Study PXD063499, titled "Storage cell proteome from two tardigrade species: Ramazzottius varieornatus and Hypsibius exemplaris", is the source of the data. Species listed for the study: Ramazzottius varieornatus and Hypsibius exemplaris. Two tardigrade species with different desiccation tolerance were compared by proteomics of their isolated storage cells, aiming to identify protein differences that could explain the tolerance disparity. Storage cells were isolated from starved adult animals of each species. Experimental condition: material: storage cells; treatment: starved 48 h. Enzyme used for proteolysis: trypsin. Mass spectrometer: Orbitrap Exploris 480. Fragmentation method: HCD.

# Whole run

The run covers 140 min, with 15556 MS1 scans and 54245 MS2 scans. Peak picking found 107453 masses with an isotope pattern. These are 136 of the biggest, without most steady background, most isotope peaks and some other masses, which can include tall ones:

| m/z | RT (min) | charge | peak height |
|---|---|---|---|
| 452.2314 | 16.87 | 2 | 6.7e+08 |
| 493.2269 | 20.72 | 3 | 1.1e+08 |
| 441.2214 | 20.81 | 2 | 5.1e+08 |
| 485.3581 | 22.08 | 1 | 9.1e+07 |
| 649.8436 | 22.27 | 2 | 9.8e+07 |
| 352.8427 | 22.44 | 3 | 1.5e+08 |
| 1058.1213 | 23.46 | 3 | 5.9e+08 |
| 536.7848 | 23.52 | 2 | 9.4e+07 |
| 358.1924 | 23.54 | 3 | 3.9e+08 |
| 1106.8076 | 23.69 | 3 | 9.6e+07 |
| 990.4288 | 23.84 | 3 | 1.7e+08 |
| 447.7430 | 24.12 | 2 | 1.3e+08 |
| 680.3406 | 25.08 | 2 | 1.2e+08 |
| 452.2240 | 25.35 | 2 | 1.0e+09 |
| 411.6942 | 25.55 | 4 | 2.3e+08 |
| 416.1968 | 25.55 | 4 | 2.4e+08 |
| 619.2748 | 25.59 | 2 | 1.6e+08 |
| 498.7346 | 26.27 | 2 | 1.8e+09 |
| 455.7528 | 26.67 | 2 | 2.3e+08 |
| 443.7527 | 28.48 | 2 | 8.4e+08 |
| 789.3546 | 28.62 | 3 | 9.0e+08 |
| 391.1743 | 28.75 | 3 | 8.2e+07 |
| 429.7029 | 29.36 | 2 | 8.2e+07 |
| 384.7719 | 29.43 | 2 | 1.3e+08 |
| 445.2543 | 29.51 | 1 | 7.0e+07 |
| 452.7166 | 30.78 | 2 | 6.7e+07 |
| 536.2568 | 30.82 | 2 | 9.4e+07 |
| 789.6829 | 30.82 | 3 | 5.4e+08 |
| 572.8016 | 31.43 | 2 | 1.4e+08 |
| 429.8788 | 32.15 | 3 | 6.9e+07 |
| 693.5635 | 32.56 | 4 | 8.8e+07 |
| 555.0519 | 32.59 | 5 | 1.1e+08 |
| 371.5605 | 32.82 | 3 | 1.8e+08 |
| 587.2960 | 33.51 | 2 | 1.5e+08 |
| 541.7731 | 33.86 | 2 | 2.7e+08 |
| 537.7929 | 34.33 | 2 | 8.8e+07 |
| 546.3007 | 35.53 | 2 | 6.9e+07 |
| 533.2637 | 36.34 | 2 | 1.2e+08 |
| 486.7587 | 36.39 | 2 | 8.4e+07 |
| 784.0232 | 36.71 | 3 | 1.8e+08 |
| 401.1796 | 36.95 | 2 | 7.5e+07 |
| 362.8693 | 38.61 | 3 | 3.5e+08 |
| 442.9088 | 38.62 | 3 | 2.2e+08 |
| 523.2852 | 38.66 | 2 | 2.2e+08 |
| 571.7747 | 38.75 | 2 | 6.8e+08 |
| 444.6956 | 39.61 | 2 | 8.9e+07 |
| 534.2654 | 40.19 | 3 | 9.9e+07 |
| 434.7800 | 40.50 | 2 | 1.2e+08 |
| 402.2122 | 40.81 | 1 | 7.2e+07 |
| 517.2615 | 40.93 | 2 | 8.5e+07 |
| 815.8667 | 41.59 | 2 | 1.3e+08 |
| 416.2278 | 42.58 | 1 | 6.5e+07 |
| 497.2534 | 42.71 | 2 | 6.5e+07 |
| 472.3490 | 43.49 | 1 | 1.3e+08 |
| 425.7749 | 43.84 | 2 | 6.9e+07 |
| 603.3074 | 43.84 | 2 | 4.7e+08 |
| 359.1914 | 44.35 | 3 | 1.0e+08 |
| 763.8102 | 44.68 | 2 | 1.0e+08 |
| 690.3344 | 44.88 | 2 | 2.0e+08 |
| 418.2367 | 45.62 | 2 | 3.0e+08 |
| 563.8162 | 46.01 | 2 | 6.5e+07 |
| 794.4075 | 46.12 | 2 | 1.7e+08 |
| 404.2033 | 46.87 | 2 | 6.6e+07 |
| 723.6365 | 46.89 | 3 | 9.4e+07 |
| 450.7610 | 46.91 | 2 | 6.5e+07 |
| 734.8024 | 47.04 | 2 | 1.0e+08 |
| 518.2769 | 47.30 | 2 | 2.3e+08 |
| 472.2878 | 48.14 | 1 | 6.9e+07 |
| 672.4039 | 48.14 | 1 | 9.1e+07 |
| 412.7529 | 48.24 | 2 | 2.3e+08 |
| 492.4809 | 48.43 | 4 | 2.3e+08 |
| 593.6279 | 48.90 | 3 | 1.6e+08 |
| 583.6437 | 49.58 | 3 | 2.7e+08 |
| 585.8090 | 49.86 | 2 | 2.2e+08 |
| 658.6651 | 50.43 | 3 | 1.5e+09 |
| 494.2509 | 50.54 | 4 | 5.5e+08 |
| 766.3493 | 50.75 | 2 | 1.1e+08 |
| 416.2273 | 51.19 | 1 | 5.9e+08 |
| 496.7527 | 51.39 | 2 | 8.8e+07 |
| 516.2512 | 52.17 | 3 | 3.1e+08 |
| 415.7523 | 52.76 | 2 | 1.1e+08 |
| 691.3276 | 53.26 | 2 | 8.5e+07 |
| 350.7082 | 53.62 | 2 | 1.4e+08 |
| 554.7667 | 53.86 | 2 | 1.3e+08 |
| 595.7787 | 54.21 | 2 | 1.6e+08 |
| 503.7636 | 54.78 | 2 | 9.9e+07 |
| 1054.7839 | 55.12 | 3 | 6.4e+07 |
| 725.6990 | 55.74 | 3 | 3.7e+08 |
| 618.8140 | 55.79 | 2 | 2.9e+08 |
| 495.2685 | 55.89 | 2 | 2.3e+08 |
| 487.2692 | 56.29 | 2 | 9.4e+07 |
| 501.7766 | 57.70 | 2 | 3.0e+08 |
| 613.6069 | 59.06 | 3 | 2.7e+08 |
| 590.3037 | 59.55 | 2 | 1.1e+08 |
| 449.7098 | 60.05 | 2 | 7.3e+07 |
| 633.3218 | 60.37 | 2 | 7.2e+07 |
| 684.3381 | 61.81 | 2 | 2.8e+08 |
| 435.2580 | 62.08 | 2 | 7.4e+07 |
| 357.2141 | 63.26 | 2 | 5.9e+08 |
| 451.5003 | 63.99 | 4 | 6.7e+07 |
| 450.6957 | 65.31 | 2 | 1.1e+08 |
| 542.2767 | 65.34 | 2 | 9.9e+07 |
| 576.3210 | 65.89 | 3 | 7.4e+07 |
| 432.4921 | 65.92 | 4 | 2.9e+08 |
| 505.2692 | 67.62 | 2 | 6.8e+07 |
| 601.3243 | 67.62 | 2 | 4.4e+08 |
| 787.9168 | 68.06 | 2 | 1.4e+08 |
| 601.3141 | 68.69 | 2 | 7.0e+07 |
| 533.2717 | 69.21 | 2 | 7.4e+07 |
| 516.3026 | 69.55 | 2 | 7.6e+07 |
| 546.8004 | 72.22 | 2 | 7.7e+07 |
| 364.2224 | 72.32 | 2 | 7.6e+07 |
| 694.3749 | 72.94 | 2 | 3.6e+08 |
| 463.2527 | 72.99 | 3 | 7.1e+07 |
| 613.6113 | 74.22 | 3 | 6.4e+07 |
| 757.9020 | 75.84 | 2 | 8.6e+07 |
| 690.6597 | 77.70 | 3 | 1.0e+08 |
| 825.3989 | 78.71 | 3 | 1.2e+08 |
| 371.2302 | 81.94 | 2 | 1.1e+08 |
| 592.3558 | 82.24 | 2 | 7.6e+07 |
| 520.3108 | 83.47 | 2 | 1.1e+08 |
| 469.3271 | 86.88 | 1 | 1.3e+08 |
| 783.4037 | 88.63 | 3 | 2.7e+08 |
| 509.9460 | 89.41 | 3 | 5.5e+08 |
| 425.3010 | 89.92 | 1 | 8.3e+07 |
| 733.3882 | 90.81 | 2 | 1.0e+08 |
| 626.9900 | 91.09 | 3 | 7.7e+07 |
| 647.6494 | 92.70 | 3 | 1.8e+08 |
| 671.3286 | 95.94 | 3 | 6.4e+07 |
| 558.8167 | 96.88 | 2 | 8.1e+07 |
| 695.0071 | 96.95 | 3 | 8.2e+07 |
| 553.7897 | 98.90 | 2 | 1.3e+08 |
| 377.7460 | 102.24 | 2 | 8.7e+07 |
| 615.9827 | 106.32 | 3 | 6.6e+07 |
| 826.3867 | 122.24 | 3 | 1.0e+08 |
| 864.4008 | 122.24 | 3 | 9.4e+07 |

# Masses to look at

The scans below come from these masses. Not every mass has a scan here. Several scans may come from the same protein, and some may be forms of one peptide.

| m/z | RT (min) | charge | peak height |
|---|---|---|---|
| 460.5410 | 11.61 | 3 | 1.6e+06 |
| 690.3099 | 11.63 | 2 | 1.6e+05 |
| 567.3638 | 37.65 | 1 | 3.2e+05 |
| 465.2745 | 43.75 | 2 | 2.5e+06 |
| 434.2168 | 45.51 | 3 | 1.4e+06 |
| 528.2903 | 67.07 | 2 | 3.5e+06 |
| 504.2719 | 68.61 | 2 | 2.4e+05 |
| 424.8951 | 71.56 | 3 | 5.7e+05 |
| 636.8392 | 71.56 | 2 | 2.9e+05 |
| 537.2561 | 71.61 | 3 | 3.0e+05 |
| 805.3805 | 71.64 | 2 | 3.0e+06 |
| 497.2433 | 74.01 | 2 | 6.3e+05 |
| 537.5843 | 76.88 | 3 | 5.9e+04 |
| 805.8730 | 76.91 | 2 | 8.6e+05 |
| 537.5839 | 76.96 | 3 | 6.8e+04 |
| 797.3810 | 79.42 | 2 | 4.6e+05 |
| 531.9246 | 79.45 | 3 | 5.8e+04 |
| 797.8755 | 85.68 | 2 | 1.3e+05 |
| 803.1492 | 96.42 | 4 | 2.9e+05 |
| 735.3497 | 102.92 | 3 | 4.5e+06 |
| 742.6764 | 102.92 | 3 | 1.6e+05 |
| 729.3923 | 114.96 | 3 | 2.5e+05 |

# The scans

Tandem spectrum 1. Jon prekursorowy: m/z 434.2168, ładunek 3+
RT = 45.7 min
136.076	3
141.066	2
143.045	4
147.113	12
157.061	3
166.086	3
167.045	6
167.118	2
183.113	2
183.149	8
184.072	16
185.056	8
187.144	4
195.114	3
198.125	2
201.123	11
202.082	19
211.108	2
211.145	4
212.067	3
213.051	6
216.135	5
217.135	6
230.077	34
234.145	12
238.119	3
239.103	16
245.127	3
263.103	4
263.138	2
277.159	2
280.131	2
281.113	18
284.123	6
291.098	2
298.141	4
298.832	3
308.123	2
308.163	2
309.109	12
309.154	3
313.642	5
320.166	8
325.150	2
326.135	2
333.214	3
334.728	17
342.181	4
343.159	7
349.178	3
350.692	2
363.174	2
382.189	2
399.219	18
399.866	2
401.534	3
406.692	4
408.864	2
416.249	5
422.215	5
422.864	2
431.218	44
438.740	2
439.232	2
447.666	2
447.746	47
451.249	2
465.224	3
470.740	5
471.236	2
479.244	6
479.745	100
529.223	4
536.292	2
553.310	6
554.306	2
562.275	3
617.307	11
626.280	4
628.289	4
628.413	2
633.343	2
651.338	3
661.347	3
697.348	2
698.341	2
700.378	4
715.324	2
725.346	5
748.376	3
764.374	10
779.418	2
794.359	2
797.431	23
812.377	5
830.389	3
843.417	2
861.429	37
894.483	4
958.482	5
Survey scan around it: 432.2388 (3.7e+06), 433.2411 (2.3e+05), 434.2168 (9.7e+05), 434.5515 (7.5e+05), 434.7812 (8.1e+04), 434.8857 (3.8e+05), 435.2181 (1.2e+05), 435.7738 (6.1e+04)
Leading candidate: NDLPPFHM[Oxidation]VSK, probability 99%
Fragment assignments: 147.113 -> y1 | 167.118 -> internal PP-CO | 183.149 -> internal LP-CO | 195.114 -> internal PP | 202.082 -> a2 | 211.145 -> internal LP | 212.067 -> b2-H2O | 213.051 -> b2-NH3 | 216.135 -> y2-H2O | 217.135 -> internal PF-CO | 230.077 -> b2 | 234.145 -> y2 | 245.127 -> internal PF | 277.159 -> y5-CH4SO 2+ | 309.154 -> y5 2+ | 320.166 -> y8 3+ | 325.150 -> b3-H2O | 326.135 -> b3-NH3 | 333.214 -> y3 | 342.181 -> internal PPF | 343.159 -> b3 | 382.189 -> internal PFH | 399.219 -> y7-CH4SO 2+ | 416.249 -> y4-CH4SO | 422.215 -> y7-H2O 2+ | 431.218 -> y7 2+ | 447.746 -> y8-CH4SO 2+ | 470.740 -> y8-H2O 2+ | 471.236 -> y8-NH3 2+ | 479.745 -> y8 2+ | 529.223 -> internal PFHM[Oxidation] | 536.292 -> y9 2+ | 553.310 -> y5-CH4SO | 617.307 -> y5 | 626.280 -> internal PPFHM[Oxidation] | 628.289 -> internal PFHM[Oxidation]V | 700.378 -> y6-CH4SO | 715.324 -> internal PFHM[Oxidation]VS | 725.346 -> internal PPFHM[Oxidation]V | 764.374 -> y6 | 797.431 -> y7-CH4SO | 843.417 -> y7-H2O | 861.429 -> y7 | 894.483 -> y8-CH4SO | 958.482 -> y8

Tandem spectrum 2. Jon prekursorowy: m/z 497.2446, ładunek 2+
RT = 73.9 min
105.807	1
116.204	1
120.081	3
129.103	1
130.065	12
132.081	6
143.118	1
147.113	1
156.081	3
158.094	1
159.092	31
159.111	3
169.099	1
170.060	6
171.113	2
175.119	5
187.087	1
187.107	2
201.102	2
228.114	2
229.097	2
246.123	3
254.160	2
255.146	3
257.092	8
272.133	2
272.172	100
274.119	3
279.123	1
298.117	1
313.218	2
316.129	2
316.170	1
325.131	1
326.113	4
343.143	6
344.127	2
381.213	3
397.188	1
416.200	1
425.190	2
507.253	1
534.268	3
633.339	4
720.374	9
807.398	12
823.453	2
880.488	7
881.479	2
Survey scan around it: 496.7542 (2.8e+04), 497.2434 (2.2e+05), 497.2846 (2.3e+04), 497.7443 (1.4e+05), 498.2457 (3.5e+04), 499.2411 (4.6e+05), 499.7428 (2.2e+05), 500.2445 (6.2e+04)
Leading candidate: WSSVFDPR, probability 99%
Fragment assignments: 120.081 -> imm(F) | 158.094 -> y1-NH3 | 159.092 -> imm(W) | 169.099 -> internal SV-H2O | 175.119 -> y1 | 187.107 -> internal SV | 246.123 -> a2 | 254.160 -> y2-H2O | 255.146 -> y2-NH3 | 272.172 -> y2 | 274.119 -> b2 | 343.143 -> b3-H2O | 534.268 -> y4 | 633.339 -> y5 | 720.374 -> y6 | 807.398 -> y7

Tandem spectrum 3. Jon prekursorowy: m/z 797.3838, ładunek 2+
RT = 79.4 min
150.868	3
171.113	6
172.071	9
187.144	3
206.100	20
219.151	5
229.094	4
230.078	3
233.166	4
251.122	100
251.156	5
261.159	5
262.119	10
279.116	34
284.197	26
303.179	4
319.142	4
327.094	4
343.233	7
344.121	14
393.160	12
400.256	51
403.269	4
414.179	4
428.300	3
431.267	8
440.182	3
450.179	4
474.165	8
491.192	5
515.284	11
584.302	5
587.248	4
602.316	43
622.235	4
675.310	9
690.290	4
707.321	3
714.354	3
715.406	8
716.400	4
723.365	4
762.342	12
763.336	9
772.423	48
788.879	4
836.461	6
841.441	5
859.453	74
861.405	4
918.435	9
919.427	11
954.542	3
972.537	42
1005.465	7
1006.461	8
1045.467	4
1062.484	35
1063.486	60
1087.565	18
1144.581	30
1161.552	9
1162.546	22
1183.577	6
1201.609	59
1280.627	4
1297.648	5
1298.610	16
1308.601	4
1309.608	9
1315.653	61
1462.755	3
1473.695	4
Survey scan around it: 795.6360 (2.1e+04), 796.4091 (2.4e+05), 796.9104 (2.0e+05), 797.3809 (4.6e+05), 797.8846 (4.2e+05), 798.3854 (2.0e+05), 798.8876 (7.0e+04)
Leading candidate: MFNGGDLSGISDGPVK, probability 99%
Fragment assignments: 171.113 -> internal GI | 172.071 -> internal NG | 229.094 -> internal NGG | 230.078 -> internal GGD | 251.122 -> a2 | 262.119 -> internal FN | 279.116 -> b2 | 319.142 -> internal FNG | 343.233 -> y3 | 344.121 -> internal NGGD | 393.160 -> b3 | 400.256 -> y4 | 450.179 -> b4 | 515.284 -> y5 | 584.302 -> y6-H2O | 602.316 -> y6 | 622.235 -> b6 | 715.406 -> y7 | 772.423 -> y8 | 841.441 -> y9-H2O | 859.453 -> y9 | 972.537 -> y10 | 1087.565 -> y11 | 1144.581 -> y12 | 1201.609 -> y13 | 1297.648 -> y14-H2O | 1315.653 -> y14

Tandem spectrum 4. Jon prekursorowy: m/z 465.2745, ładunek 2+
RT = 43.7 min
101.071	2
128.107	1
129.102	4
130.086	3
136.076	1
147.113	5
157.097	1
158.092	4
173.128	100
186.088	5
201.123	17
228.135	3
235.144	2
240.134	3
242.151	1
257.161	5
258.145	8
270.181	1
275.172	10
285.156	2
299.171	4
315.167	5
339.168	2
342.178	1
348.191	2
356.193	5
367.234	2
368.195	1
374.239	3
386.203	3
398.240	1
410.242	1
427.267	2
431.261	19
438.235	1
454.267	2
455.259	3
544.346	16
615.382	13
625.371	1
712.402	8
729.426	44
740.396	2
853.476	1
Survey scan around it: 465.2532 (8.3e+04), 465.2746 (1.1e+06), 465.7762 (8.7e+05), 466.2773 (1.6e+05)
Leading candidate: SLNALGVQK, probability 99%
Fragment assignments: 101.071 -> imm(Q) | 129.102 -> y1-H2O | 130.086 -> y1-NH3 | 147.113 -> y1 | 157.097 -> internal GV | 158.092 -> internal NA-CO | 173.128 -> a2 | 186.088 -> internal NA | 201.123 -> b2 | 228.135 -> internal LN | 242.151 -> internal ALG | 257.161 -> y2-H2O | 258.145 -> y2-NH3 | 270.181 -> internal LGV | 275.172 -> y2 | 285.156 -> internal GVQ | 299.171 -> internal LNA | 315.167 -> b3 | 356.193 -> internal NALG | 368.195 -> b4-H2O | 374.239 -> y3 | 386.203 -> b4 | 398.240 -> internal LGVQ | 431.261 -> y4 | 544.346 -> y5 | 615.382 -> y6 | 712.402 -> y7-NH3 | 729.426 -> y7

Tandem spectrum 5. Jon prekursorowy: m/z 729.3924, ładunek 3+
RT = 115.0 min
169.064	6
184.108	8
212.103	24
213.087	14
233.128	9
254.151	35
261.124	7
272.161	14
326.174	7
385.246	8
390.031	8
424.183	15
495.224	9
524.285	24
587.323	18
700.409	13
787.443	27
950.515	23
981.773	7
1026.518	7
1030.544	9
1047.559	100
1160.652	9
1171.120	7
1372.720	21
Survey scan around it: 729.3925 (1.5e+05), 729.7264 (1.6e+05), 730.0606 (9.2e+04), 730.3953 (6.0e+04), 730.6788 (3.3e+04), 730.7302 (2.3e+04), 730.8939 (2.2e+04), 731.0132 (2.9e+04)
Leading candidate: ASIIFAPNPDLPYSLNLANR, probability 90%
Fragment assignments: 184.108 -> internal PN-CO | 212.103 -> internal PN | 213.087 -> internal PD | 233.128 -> internal PY-CO | 254.151 -> b3-H2O | 261.124 -> internal PY | 272.161 -> b3 | 326.174 -> internal PDL | 385.246 -> b4 | 424.183 -> internal PNPD | 524.285 -> y9 2+ | 587.323 -> y5 | 700.409 -> b7 | 787.443 -> y7 | 950.515 -> y8 | 1026.518 -> b10 | 1030.544 -> y9-NH3 | 1047.559 -> y9 | 1160.652 -> y10 | 1372.720 -> y12

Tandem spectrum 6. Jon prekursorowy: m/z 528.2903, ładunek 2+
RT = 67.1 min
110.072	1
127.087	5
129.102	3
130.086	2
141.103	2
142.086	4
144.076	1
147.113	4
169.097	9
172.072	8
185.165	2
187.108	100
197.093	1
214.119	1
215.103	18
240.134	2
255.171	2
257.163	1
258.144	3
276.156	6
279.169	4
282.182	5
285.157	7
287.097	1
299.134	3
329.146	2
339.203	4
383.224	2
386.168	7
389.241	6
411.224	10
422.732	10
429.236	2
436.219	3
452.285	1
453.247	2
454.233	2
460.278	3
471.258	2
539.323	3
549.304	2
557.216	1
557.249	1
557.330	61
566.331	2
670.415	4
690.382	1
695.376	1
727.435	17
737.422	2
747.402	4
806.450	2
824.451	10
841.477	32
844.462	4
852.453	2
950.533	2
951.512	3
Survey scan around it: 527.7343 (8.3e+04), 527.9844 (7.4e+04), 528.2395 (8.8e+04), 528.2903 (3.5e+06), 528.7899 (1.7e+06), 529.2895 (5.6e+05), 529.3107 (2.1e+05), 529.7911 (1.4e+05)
Leading candidate: DVNGLPALEK, probability 99%
Fragment assignments: 129.102 -> y1-H2O | 130.086 -> y1-NH3 | 141.103 -> internal PA-CO | 144.076 -> internal NG-CO | 147.113 -> y1 | 169.097 -> internal PA | 172.072 -> internal NG | 187.108 -> a2 | 197.093 -> b2-H2O | 214.119 -> internal VN | 215.103 -> b2 | 258.144 -> y2-H2O | 276.156 -> y2 | 279.169 -> y5 2+ | 282.182 -> internal LPA | 285.157 -> internal NGL | 329.146 -> b3 | 339.203 -> internal GLPA | 386.168 -> b4 | 389.241 -> y3 | 411.224 -> internal PALE | 460.278 -> y4 | 539.323 -> y5-H2O | 557.330 -> y5 | 670.415 -> y6 | 727.435 -> y7 | 824.451 -> y8-NH3 | 841.477 -> y8

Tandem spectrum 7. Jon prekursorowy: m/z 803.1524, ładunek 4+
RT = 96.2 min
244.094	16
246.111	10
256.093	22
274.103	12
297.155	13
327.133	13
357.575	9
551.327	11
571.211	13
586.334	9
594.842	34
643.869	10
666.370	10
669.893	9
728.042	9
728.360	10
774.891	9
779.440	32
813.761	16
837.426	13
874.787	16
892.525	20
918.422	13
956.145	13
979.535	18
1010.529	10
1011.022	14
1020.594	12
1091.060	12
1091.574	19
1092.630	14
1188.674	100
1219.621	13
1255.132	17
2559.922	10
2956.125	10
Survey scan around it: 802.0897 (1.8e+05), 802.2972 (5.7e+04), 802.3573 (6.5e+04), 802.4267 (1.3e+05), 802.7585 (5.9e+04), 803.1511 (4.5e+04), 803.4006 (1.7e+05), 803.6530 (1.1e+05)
Leading candidate: GDTANELASAVHLDQQNQEPAQLLDTFRK, probability 90%
Fragment assignments: 244.094 -> internal NE | 246.111 -> a3 | 256.093 -> b3-H2O | 274.103 -> b3 | 297.155 -> internal PAQ | 327.133 -> b4-H2O | 551.327 -> y4 | 586.334 -> y10-NH3 2+ | 594.842 -> y10 2+ | 666.370 -> y5 | 779.440 -> y6 | 874.787 -> y23 3+ | 892.525 -> y7 | 1020.594 -> y8 | 1091.060 -> y18 2+ | 1188.674 -> y10 | 1219.621 -> y21 2+ | 1255.132 -> y22 2+

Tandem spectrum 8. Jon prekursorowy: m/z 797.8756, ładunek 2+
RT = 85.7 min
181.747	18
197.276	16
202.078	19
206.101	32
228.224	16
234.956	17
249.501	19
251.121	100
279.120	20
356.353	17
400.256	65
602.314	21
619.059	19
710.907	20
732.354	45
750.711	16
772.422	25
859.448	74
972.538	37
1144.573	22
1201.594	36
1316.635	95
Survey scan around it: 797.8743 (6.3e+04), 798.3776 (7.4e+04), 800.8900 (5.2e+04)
Against scan 3, the neutral mass is about 0.98 Da heavier. The peaks in common include that scan's b2, y4, y6, y8, y9, y10, y12 and y13. Shifted by that mass: scan 3's y14 to 1316.635.
Leading candidate: MFN[Deamidated]GGDLSGISDGPVK, probability 90%
Fragment assignments: 251.121 -> a2 | 279.120 -> b2 | 400.256 -> y4 | 602.314 -> y6 | 732.354 -> y15 2+ | 772.422 -> y8 | 859.448 -> y9 | 972.538 -> y10 | 1144.573 -> y12 | 1201.594 -> y13 | 1316.635 -> y14

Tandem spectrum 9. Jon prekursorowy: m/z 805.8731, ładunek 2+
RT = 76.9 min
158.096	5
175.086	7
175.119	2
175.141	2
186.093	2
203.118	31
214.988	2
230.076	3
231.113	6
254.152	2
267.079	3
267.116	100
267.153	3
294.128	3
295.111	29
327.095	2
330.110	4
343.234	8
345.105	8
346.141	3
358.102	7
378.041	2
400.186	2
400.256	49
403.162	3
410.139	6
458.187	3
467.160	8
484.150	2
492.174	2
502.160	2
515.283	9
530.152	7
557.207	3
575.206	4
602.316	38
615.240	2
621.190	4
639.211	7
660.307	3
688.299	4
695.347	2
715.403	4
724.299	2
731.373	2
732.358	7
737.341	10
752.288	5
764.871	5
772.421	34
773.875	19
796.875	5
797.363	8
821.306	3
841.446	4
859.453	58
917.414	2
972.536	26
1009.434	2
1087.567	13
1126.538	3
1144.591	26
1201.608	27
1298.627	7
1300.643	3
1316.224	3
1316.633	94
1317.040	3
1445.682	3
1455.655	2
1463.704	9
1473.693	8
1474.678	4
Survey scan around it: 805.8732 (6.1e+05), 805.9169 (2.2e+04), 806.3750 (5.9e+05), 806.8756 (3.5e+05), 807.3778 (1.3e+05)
Compared with scan 8, this peptide measures about 16.00 Da heavier. Shared peaks include that scan's y6, y8, y9, y10, y12, y13, y14 and y15 2+. Shifted by that mass: scan 8's b2 to 295.111.
Leading candidate: M[Oxidation]FN[Deamidated]GGDLSGISDGPVK, probability 99%
Fragment assignments: 230.076 -> internal N[Deamidated]GG | 231.113 -> b2-CH4SO | 254.152 -> internal GPV | 267.116 -> a2 | 295.111 -> b2 | 343.234 -> y3 | 345.105 -> internal N[Deamidated]GGD | 346.141 -> b3-CH4SO | 400.256 -> y4 | 403.162 -> b4-CH4SO | 410.139 -> b3 | 467.160 -> b4 | 515.283 -> y5 | 602.316 -> y6 | 639.211 -> b6 | 688.299 -> b7-CH4SO | 715.403 -> y7 | 724.299 -> a7 | 732.358 -> y15 2+ | 752.288 -> b7 | 772.421 -> y8 | 773.875 -> precursor-CH4SO 2+ | 796.875 -> precursor-H2O 2+ | 797.363 -> precursor-NH3 2+ | 841.446 -> y9-H2O | 859.453 -> y9 | 972.536 -> y10 | 1009.434 -> b10 | 1087.567 -> y11 | 1144.591 -> y12 | 1201.608 -> y13 | 1298.627 -> y14-H2O | 1316.633 -> y14 | 1445.682 -> y15-H2O | 1463.704 -> y15

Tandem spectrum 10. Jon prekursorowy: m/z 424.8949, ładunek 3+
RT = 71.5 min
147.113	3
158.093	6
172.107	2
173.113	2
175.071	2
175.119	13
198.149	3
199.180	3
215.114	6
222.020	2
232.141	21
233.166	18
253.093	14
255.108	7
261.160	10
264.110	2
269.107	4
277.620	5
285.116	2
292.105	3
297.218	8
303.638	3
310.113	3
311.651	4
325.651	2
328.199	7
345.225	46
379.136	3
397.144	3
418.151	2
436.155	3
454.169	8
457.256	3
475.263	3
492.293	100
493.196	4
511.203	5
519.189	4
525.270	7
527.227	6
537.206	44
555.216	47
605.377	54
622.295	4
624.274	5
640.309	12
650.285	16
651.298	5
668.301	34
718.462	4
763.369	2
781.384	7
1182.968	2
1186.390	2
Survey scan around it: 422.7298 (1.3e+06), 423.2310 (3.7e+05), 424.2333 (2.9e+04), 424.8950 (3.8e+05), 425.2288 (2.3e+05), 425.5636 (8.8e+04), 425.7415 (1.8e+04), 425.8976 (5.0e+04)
Leading candidate: HDGSGTILFLGR, probability 99%
Fragment assignments: 158.093 -> y1-NH3 | 175.119 -> y1 | 215.114 -> y2-NH3 | 232.141 -> y2 | 233.166 -> internal LF-CO | 253.093 -> b2 | 261.160 -> internal LF | 269.107 -> b6-H2O 2+ | 292.105 -> b3-H2O | 310.113 -> b3 | 325.651 -> b7-H2O 2+ | 328.199 -> y3-NH3 | 345.225 -> y3 | 379.136 -> b4-H2O | 397.144 -> b4 | 436.155 -> b5-H2O | 454.169 -> b5 | 475.263 -> y4-NH3 | 492.293 -> y4 | 537.206 -> b6-H2O | 555.216 -> b6 | 605.377 -> y5 | 640.309 -> a7 | 650.285 -> b7-H2O | 668.301 -> b7 | 718.462 -> y6 | 763.369 -> b8-H2O | 781.384 -> b8

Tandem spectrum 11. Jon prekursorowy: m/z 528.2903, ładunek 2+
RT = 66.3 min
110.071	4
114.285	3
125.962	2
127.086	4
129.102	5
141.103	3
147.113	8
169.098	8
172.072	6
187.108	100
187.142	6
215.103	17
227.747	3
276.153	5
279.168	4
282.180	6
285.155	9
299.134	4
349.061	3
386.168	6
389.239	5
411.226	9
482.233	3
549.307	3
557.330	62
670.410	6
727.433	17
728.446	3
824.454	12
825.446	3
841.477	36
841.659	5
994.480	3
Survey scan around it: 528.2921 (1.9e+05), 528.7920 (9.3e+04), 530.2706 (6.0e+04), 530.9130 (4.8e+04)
The same precursor as scan 6. Shared peaks include that scan's y1, y2, y3, y5, y5 2+, y6, y7 and y8.
Leading candidate: DVNGLPALEK, probability 99%
Fragment assignments: 129.102 -> y1-H2O | 141.103 -> internal PA-CO | 147.113 -> y1 | 169.098 -> internal PA | 172.072 -> internal NG | 187.108 -> a2 | 215.103 -> b2 | 276.153 -> y2 | 279.168 -> y5 2+ | 282.180 -> internal LPA | 285.155 -> internal NGL | 386.168 -> b4 | 389.239 -> y3 | 411.226 -> internal PALE | 557.330 -> y5 | 670.410 -> y6 | 727.433 -> y7 | 824.454 -> y8-NH3 | 841.477 -> y8

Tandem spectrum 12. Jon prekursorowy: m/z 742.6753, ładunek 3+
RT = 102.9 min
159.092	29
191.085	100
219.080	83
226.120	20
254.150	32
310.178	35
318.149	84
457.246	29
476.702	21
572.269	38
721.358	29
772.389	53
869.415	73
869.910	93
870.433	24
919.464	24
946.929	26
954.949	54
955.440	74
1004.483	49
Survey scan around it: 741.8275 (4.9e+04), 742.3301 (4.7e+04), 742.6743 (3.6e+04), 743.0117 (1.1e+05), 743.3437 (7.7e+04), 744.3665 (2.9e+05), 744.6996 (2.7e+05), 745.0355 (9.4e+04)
Leading candidate: M[Oxidation]AVGNPQESLNQFSIDFYK, carrying a sodium ion in place of a proton (+21.982 Da) at an undetermined site, probability 40%
Fragment assignments: 191.085 -> a2 | 219.080 -> b2 | 226.120 -> internal PQ | 254.150 -> b3-CH4SO | 310.178 -> y2 | 318.149 -> b3 | 457.246 -> y3 | 572.269 -> y4 | 772.389 -> y6 | 869.415 -> y14 2+ | 869.910 -> y14 2+ iso1 | 919.464 -> y7 | 954.949 -> y16 2+ | 1004.483 -> y17 2+

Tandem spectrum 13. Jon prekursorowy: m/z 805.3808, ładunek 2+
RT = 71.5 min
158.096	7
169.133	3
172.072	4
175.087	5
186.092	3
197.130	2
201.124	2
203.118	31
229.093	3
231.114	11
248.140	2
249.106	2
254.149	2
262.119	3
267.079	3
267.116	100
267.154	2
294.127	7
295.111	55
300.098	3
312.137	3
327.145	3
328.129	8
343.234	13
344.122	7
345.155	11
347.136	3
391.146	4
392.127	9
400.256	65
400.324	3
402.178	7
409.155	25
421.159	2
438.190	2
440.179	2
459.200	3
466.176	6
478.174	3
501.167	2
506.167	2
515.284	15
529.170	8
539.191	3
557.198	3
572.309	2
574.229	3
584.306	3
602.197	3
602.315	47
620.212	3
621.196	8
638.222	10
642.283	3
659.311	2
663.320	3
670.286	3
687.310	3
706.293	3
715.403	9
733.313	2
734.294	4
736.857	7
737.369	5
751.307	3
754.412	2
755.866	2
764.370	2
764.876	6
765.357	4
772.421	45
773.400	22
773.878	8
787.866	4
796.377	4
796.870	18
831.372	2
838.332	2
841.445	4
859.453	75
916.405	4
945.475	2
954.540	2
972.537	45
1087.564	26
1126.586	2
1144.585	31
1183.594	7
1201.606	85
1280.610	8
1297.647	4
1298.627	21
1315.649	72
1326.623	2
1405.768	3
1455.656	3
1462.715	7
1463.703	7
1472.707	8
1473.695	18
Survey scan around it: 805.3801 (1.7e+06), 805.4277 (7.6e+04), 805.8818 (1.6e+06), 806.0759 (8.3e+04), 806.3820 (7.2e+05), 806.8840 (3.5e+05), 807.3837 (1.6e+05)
Compared with scan 9, the neutral mass is about 0.98 Da lighter. The peaks in common include that scan's y6, y7, y8, y9, y10, y11, y12 and y13. Moved by the same mass: scan 9's b3 to 409.155, b4 to 466.176, b6 to 638.222, b7 to 751.307, y14 to 1315.649.
Leading candidate: M[Oxidation]FNGGDLSGISDGPVK, probability 99%
Fragment assignments: 169.133 -> internal PV-CO | 172.072 -> internal NG | 197.130 -> internal PV | 201.124 -> internal LS | 229.093 -> internal NGG | 231.114 -> b2-CH4SO | 254.149 -> internal GPV | 262.119 -> internal FN | 267.116 -> a2 | 295.111 -> b2 | 343.234 -> y3 | 344.122 -> internal NGGD | 345.155 -> b3-CH4SO | 391.146 -> b3-H2O | 392.127 -> b3-NH3 | 400.256 -> y4 | 402.178 -> b4-CH4SO | 409.155 -> b3 | 459.200 -> b5-CH4SO | 466.176 -> b4 | 506.167 -> b5-NH3 | 515.284 -> y5 | 574.229 -> b6-CH4SO | 584.306 -> y6-H2O | 602.315 -> y6 | 620.212 -> b6-H2O | 621.196 -> b6-NH3 | 638.222 -> b6 | 687.310 -> b7-CH4SO | 715.403 -> y7 | 751.307 -> b7 | 754.412 -> y8-H2O | 772.421 -> y8 | 796.377 -> precursor-H2O 2+ | 796.870 -> precursor-NH3 2+ | 841.445 -> y9-H2O | 859.453 -> y9 | 972.537 -> y10 | 1087.564 -> y11 | 1144.585 -> y12 | 1183.594 -> y13-H2O | 1201.606 -> y13 | 1297.647 -> y14-H2O | 1298.627 -> y14-NH3 | 1315.649 -> y14 | 1462.715 -> y15

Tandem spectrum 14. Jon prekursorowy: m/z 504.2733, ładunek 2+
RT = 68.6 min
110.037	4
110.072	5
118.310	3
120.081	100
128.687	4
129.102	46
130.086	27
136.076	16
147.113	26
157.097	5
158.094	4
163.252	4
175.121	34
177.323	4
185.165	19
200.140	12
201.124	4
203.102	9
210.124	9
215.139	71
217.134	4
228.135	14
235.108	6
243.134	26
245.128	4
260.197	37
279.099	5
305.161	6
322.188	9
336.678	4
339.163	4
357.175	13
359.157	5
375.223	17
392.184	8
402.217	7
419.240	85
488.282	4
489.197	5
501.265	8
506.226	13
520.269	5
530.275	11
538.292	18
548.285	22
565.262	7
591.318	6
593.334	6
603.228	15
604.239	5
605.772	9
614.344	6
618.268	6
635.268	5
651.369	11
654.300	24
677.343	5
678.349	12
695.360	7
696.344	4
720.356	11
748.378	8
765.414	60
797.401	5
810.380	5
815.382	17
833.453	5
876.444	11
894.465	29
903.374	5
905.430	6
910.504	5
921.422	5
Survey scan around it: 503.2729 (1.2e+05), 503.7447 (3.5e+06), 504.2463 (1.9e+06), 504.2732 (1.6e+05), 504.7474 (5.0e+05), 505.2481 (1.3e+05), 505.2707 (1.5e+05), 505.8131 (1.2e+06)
Leading candidate: LENLYDLK, probability 99%
Fragment assignments: 129.102 -> y1-H2O | 130.086 -> y1-NH3 | 136.076 -> imm(Y) | 147.113 -> y1 | 215.139 -> a2 | 243.134 -> b2 | 260.197 -> y2 | 339.163 -> b3-H2O | 357.175 -> b3 | 375.223 -> y3 | 392.184 -> internal LYD | 506.226 -> internal NLYD | 520.269 -> y4-H2O | 538.292 -> y4 | 651.369 -> y5 | 748.378 -> y6-NH3 | 765.414 -> y6 | 876.444 -> y7-H2O | 894.465 -> y7
Apparently also in the isolation window: LVKDDEDFEPFR, charge 3, m/z 503.91; its peaks: 175.121 -> y1 | 322.188 -> y2 | 419.240 -> y3 | 548.285 -> y4 | 810.380 -> y6 | 815.382 -> b7

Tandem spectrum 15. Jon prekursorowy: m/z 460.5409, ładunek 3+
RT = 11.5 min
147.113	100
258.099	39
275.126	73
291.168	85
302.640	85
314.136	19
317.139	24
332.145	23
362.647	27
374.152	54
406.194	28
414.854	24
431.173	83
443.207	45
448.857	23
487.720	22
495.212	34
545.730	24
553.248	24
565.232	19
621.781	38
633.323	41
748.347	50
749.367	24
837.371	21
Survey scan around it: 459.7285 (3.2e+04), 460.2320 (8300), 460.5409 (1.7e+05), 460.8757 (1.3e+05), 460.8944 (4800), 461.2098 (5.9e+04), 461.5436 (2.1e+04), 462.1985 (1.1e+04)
Leading candidate: HHGYHDNLDGSK, probability 99%
Fragment assignments: 147.113 -> y1 | 275.126 -> b2 | 291.168 -> y3 | 314.136 -> b3-H2O | 332.145 -> b3 | 374.152 -> b6 2+ | 406.194 -> y4 | 414.854 -> y11 3+ | 431.173 -> b7 2+ | 443.207 -> y8 2+ | 487.720 -> b8 2+ | 495.212 -> b4 | 553.248 -> y10 2+ | 565.232 -> b10-NH3 2+ | 621.781 -> y11 2+ | 633.323 -> y6 | 748.347 -> y7

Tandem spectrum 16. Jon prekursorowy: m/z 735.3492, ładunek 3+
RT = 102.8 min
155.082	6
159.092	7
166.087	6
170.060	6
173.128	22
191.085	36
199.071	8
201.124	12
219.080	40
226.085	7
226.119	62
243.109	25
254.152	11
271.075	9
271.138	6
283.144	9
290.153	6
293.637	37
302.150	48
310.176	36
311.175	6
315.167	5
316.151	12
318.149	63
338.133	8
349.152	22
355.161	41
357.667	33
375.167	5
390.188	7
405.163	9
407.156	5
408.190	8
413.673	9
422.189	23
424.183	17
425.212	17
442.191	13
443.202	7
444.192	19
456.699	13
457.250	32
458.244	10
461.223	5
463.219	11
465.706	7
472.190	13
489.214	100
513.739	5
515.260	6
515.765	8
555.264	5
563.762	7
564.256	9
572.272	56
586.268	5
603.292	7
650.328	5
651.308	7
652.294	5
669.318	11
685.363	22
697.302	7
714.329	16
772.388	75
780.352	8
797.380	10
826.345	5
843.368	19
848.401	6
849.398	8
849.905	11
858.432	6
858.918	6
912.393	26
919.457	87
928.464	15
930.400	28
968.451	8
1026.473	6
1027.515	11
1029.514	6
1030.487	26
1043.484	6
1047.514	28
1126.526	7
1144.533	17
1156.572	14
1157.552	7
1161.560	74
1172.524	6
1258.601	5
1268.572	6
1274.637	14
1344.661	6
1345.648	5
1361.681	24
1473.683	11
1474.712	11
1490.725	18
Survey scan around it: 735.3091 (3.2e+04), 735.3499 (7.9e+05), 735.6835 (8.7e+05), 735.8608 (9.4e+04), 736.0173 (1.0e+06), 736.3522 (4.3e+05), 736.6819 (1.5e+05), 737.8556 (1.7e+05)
Leading candidate: M[Oxidation]AVGNPQESLNQFSIDFYK, probability 99%
Fragment assignments: 155.082 -> b2-CH4SO | 173.128 -> internal SL-CO | 191.085 -> a2 | 201.124 -> internal SL | 219.080 -> b2 | 226.119 -> internal PQ | 243.109 -> internal NQ | 254.152 -> b3-CH4SO | 290.153 -> a3 | 310.176 -> y2 | 311.175 -> b4-CH4SO | 315.167 -> internal SLN | 316.151 -> internal SID | 318.149 -> b3 | 355.161 -> internal PQE | 375.167 -> b4 | 425.212 -> b5-CH4SO | 442.191 -> internal PQES | 457.250 -> y3 | 463.219 -> internal FSID | 472.190 -> b5-NH3 | 489.214 -> b5 | 515.260 -> y8-H2O 2+ | 572.272 -> y4 | 586.268 -> b6 | 650.328 -> b7-CH4SO | 669.318 -> internal PQESLN | 685.363 -> y5 | 697.302 -> b7-NH3 | 714.329 -> b7 | 772.388 -> y6 | 826.345 -> b8-NH3 | 843.368 -> b8 | 849.905 -> y14-NH3 2+ | 912.393 -> b9-H2O | 919.457 -> y7 | 930.400 -> b9 | 1029.514 -> y8-H2O | 1030.487 -> y8-NH3 | 1043.484 -> b10 | 1047.514 -> y8 | 1144.533 -> y9-NH3 | 1161.560 -> y9 | 1268.572 -> b12-NH3 | 1274.637 -> y10 | 1344.661 -> y11-NH3 | 1361.681 -> y11 | 1473.683 -> y12-NH3 | 1490.725 -> y12

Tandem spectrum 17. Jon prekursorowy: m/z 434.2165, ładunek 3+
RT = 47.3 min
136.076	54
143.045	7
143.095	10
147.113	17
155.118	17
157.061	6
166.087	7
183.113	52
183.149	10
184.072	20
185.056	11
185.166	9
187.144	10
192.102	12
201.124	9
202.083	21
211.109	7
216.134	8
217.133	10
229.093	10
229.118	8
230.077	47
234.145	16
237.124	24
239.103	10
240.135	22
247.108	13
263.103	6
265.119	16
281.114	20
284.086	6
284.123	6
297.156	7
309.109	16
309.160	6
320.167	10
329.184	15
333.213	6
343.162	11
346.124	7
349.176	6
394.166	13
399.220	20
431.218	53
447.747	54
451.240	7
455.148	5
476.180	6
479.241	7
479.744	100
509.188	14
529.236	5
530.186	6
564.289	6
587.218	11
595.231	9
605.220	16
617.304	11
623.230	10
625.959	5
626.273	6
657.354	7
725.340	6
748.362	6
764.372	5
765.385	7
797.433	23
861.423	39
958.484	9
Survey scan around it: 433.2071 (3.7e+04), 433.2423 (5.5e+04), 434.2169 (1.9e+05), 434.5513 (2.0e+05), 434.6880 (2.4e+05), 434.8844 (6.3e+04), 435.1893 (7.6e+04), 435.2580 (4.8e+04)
The same precursor as scan 1, but 2 min later. Recurring here: that scan's y5, y5 2+, y6, y7, y7 2+, y8, y8 2+ and y8 3+.
Leading candidate: NDLPPFHM[Oxidation]VSK, probability 99%
Fragment assignments: 147.113 -> y1 | 202.083 -> a2 | 216.134 -> y2-H2O | 230.077 -> b2 | 234.145 -> y2 | 309.160 -> y5 2+ | 320.167 -> y8 3+ | 333.213 -> y3 | 343.162 -> b3 | 399.220 -> y7-CH4SO 2+ | 431.218 -> y7 2+ | 447.747 -> y8-CH4SO 2+ | 479.241 -> internal PPFH | 479.744 -> y8 2+ | 617.304 -> y5 | 626.273 -> internal PPFHM[Oxidation] | 725.340 -> internal PPFHM[Oxidation]V | 764.372 -> y6 | 797.433 -> y7-CH4SO | 861.423 -> y7 | 958.484 -> y8

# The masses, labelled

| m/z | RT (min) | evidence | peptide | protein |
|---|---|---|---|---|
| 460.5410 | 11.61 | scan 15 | HHGYHDNLDGSK | Serpin domain-containing protein (A0A1D1WAA6) |
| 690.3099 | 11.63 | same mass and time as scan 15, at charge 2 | HHGYHDNLDGSK | Serpin domain-containing protein (A0A1D1WAA6) |
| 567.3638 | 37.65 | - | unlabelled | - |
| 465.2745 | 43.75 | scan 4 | SLNALGVQK | Serpin domain-containing protein (A0A1D1WAA6) |
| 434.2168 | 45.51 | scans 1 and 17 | NDLPPFHM[Oxidation]VSK | Serpin domain-containing protein (A0A1D1WAA6) |
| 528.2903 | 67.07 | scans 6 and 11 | DVNGLPALEK | Serpin domain-containing protein (A0A1D1WAA6) |
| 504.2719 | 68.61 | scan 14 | LENLYDLK | Serpin domain-containing protein (A0A1D1WAA6) |
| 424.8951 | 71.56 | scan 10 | HDGSGTILFLGR | Serpin domain-containing protein (A0A1D1WAA6) |
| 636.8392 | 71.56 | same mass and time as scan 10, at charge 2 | HDGSGTILFLGR | Serpin domain-containing protein (A0A1D1WAA6) |
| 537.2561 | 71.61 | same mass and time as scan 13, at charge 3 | M[Oxidation]FNGGDLSGISDGPVK | Serpin domain-containing protein (A0A1D1WAA6) |
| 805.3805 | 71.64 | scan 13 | M[Oxidation]FNGGDLSGISDGPVK | Serpin domain-containing protein (A0A1D1WAA6) |
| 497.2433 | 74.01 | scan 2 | WSSVFDPR | Serpin domain-containing protein (A0A1D1WAA6) |
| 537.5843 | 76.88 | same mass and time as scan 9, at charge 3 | M[Oxidation]FN[Deamidated]GGDLSGISDGPVK | Serpin domain-containing protein (A0A1D1WAA6) |
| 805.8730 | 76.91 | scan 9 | M[Oxidation]FN[Deamidated]GGDLSGISDGPVK | Serpin domain-containing protein (A0A1D1WAA6) |
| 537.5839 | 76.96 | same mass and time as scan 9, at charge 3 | M[Oxidation]FN[Deamidated]GGDLSGISDGPVK | Serpin domain-containing protein (A0A1D1WAA6) |
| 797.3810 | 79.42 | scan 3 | MFNGGDLSGISDGPVK | Serpin domain-containing protein (A0A1D1WAA6) |
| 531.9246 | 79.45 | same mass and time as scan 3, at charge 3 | MFNGGDLSGISDGPVK | Serpin domain-containing protein (A0A1D1WAA6) |
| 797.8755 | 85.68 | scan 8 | MFN[Deamidated]GGDLSGISDGPVK | Serpin domain-containing protein (A0A1D1WAA6) |
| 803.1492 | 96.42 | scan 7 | GDTANELASAVHLDQQNQEPAQLLDTFRK | Serpin domain-containing protein (A0A1D1WAA6) |
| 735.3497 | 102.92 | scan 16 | M[Oxidation]AVGNPQESLNQFSIDFYK | Serpin domain-containing protein (A0A1D1WAA6) |
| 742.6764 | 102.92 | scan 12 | M[Oxidation]AVGNPQESLNQFSIDFYK with a sodium ion in place of a proton (+21.982 Da); the site is not settled (only a guess) | Serpin domain-containing protein (A0A1D1WAA6), if the peptide is right |
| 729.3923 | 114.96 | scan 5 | ASIIFAPNPDLPYSLNLANR | Serpin domain-containing protein (A0A1D1WAA6) |

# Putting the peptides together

- Scans 1, 2, 3, 4, 5, 6, 7, 8, 9, 10, 11, 13, 14, 15, 16 and 17: 11 peptides of Serpin domain-containing protein (RvY_19457-1, A0A1D1WAA6). These scans cover residues 33-51, 83-131, 211-218, 244-266, 287-296, 325-332, 334-358 and 411-422 of its 426 residues. Scan 12 may belong here too.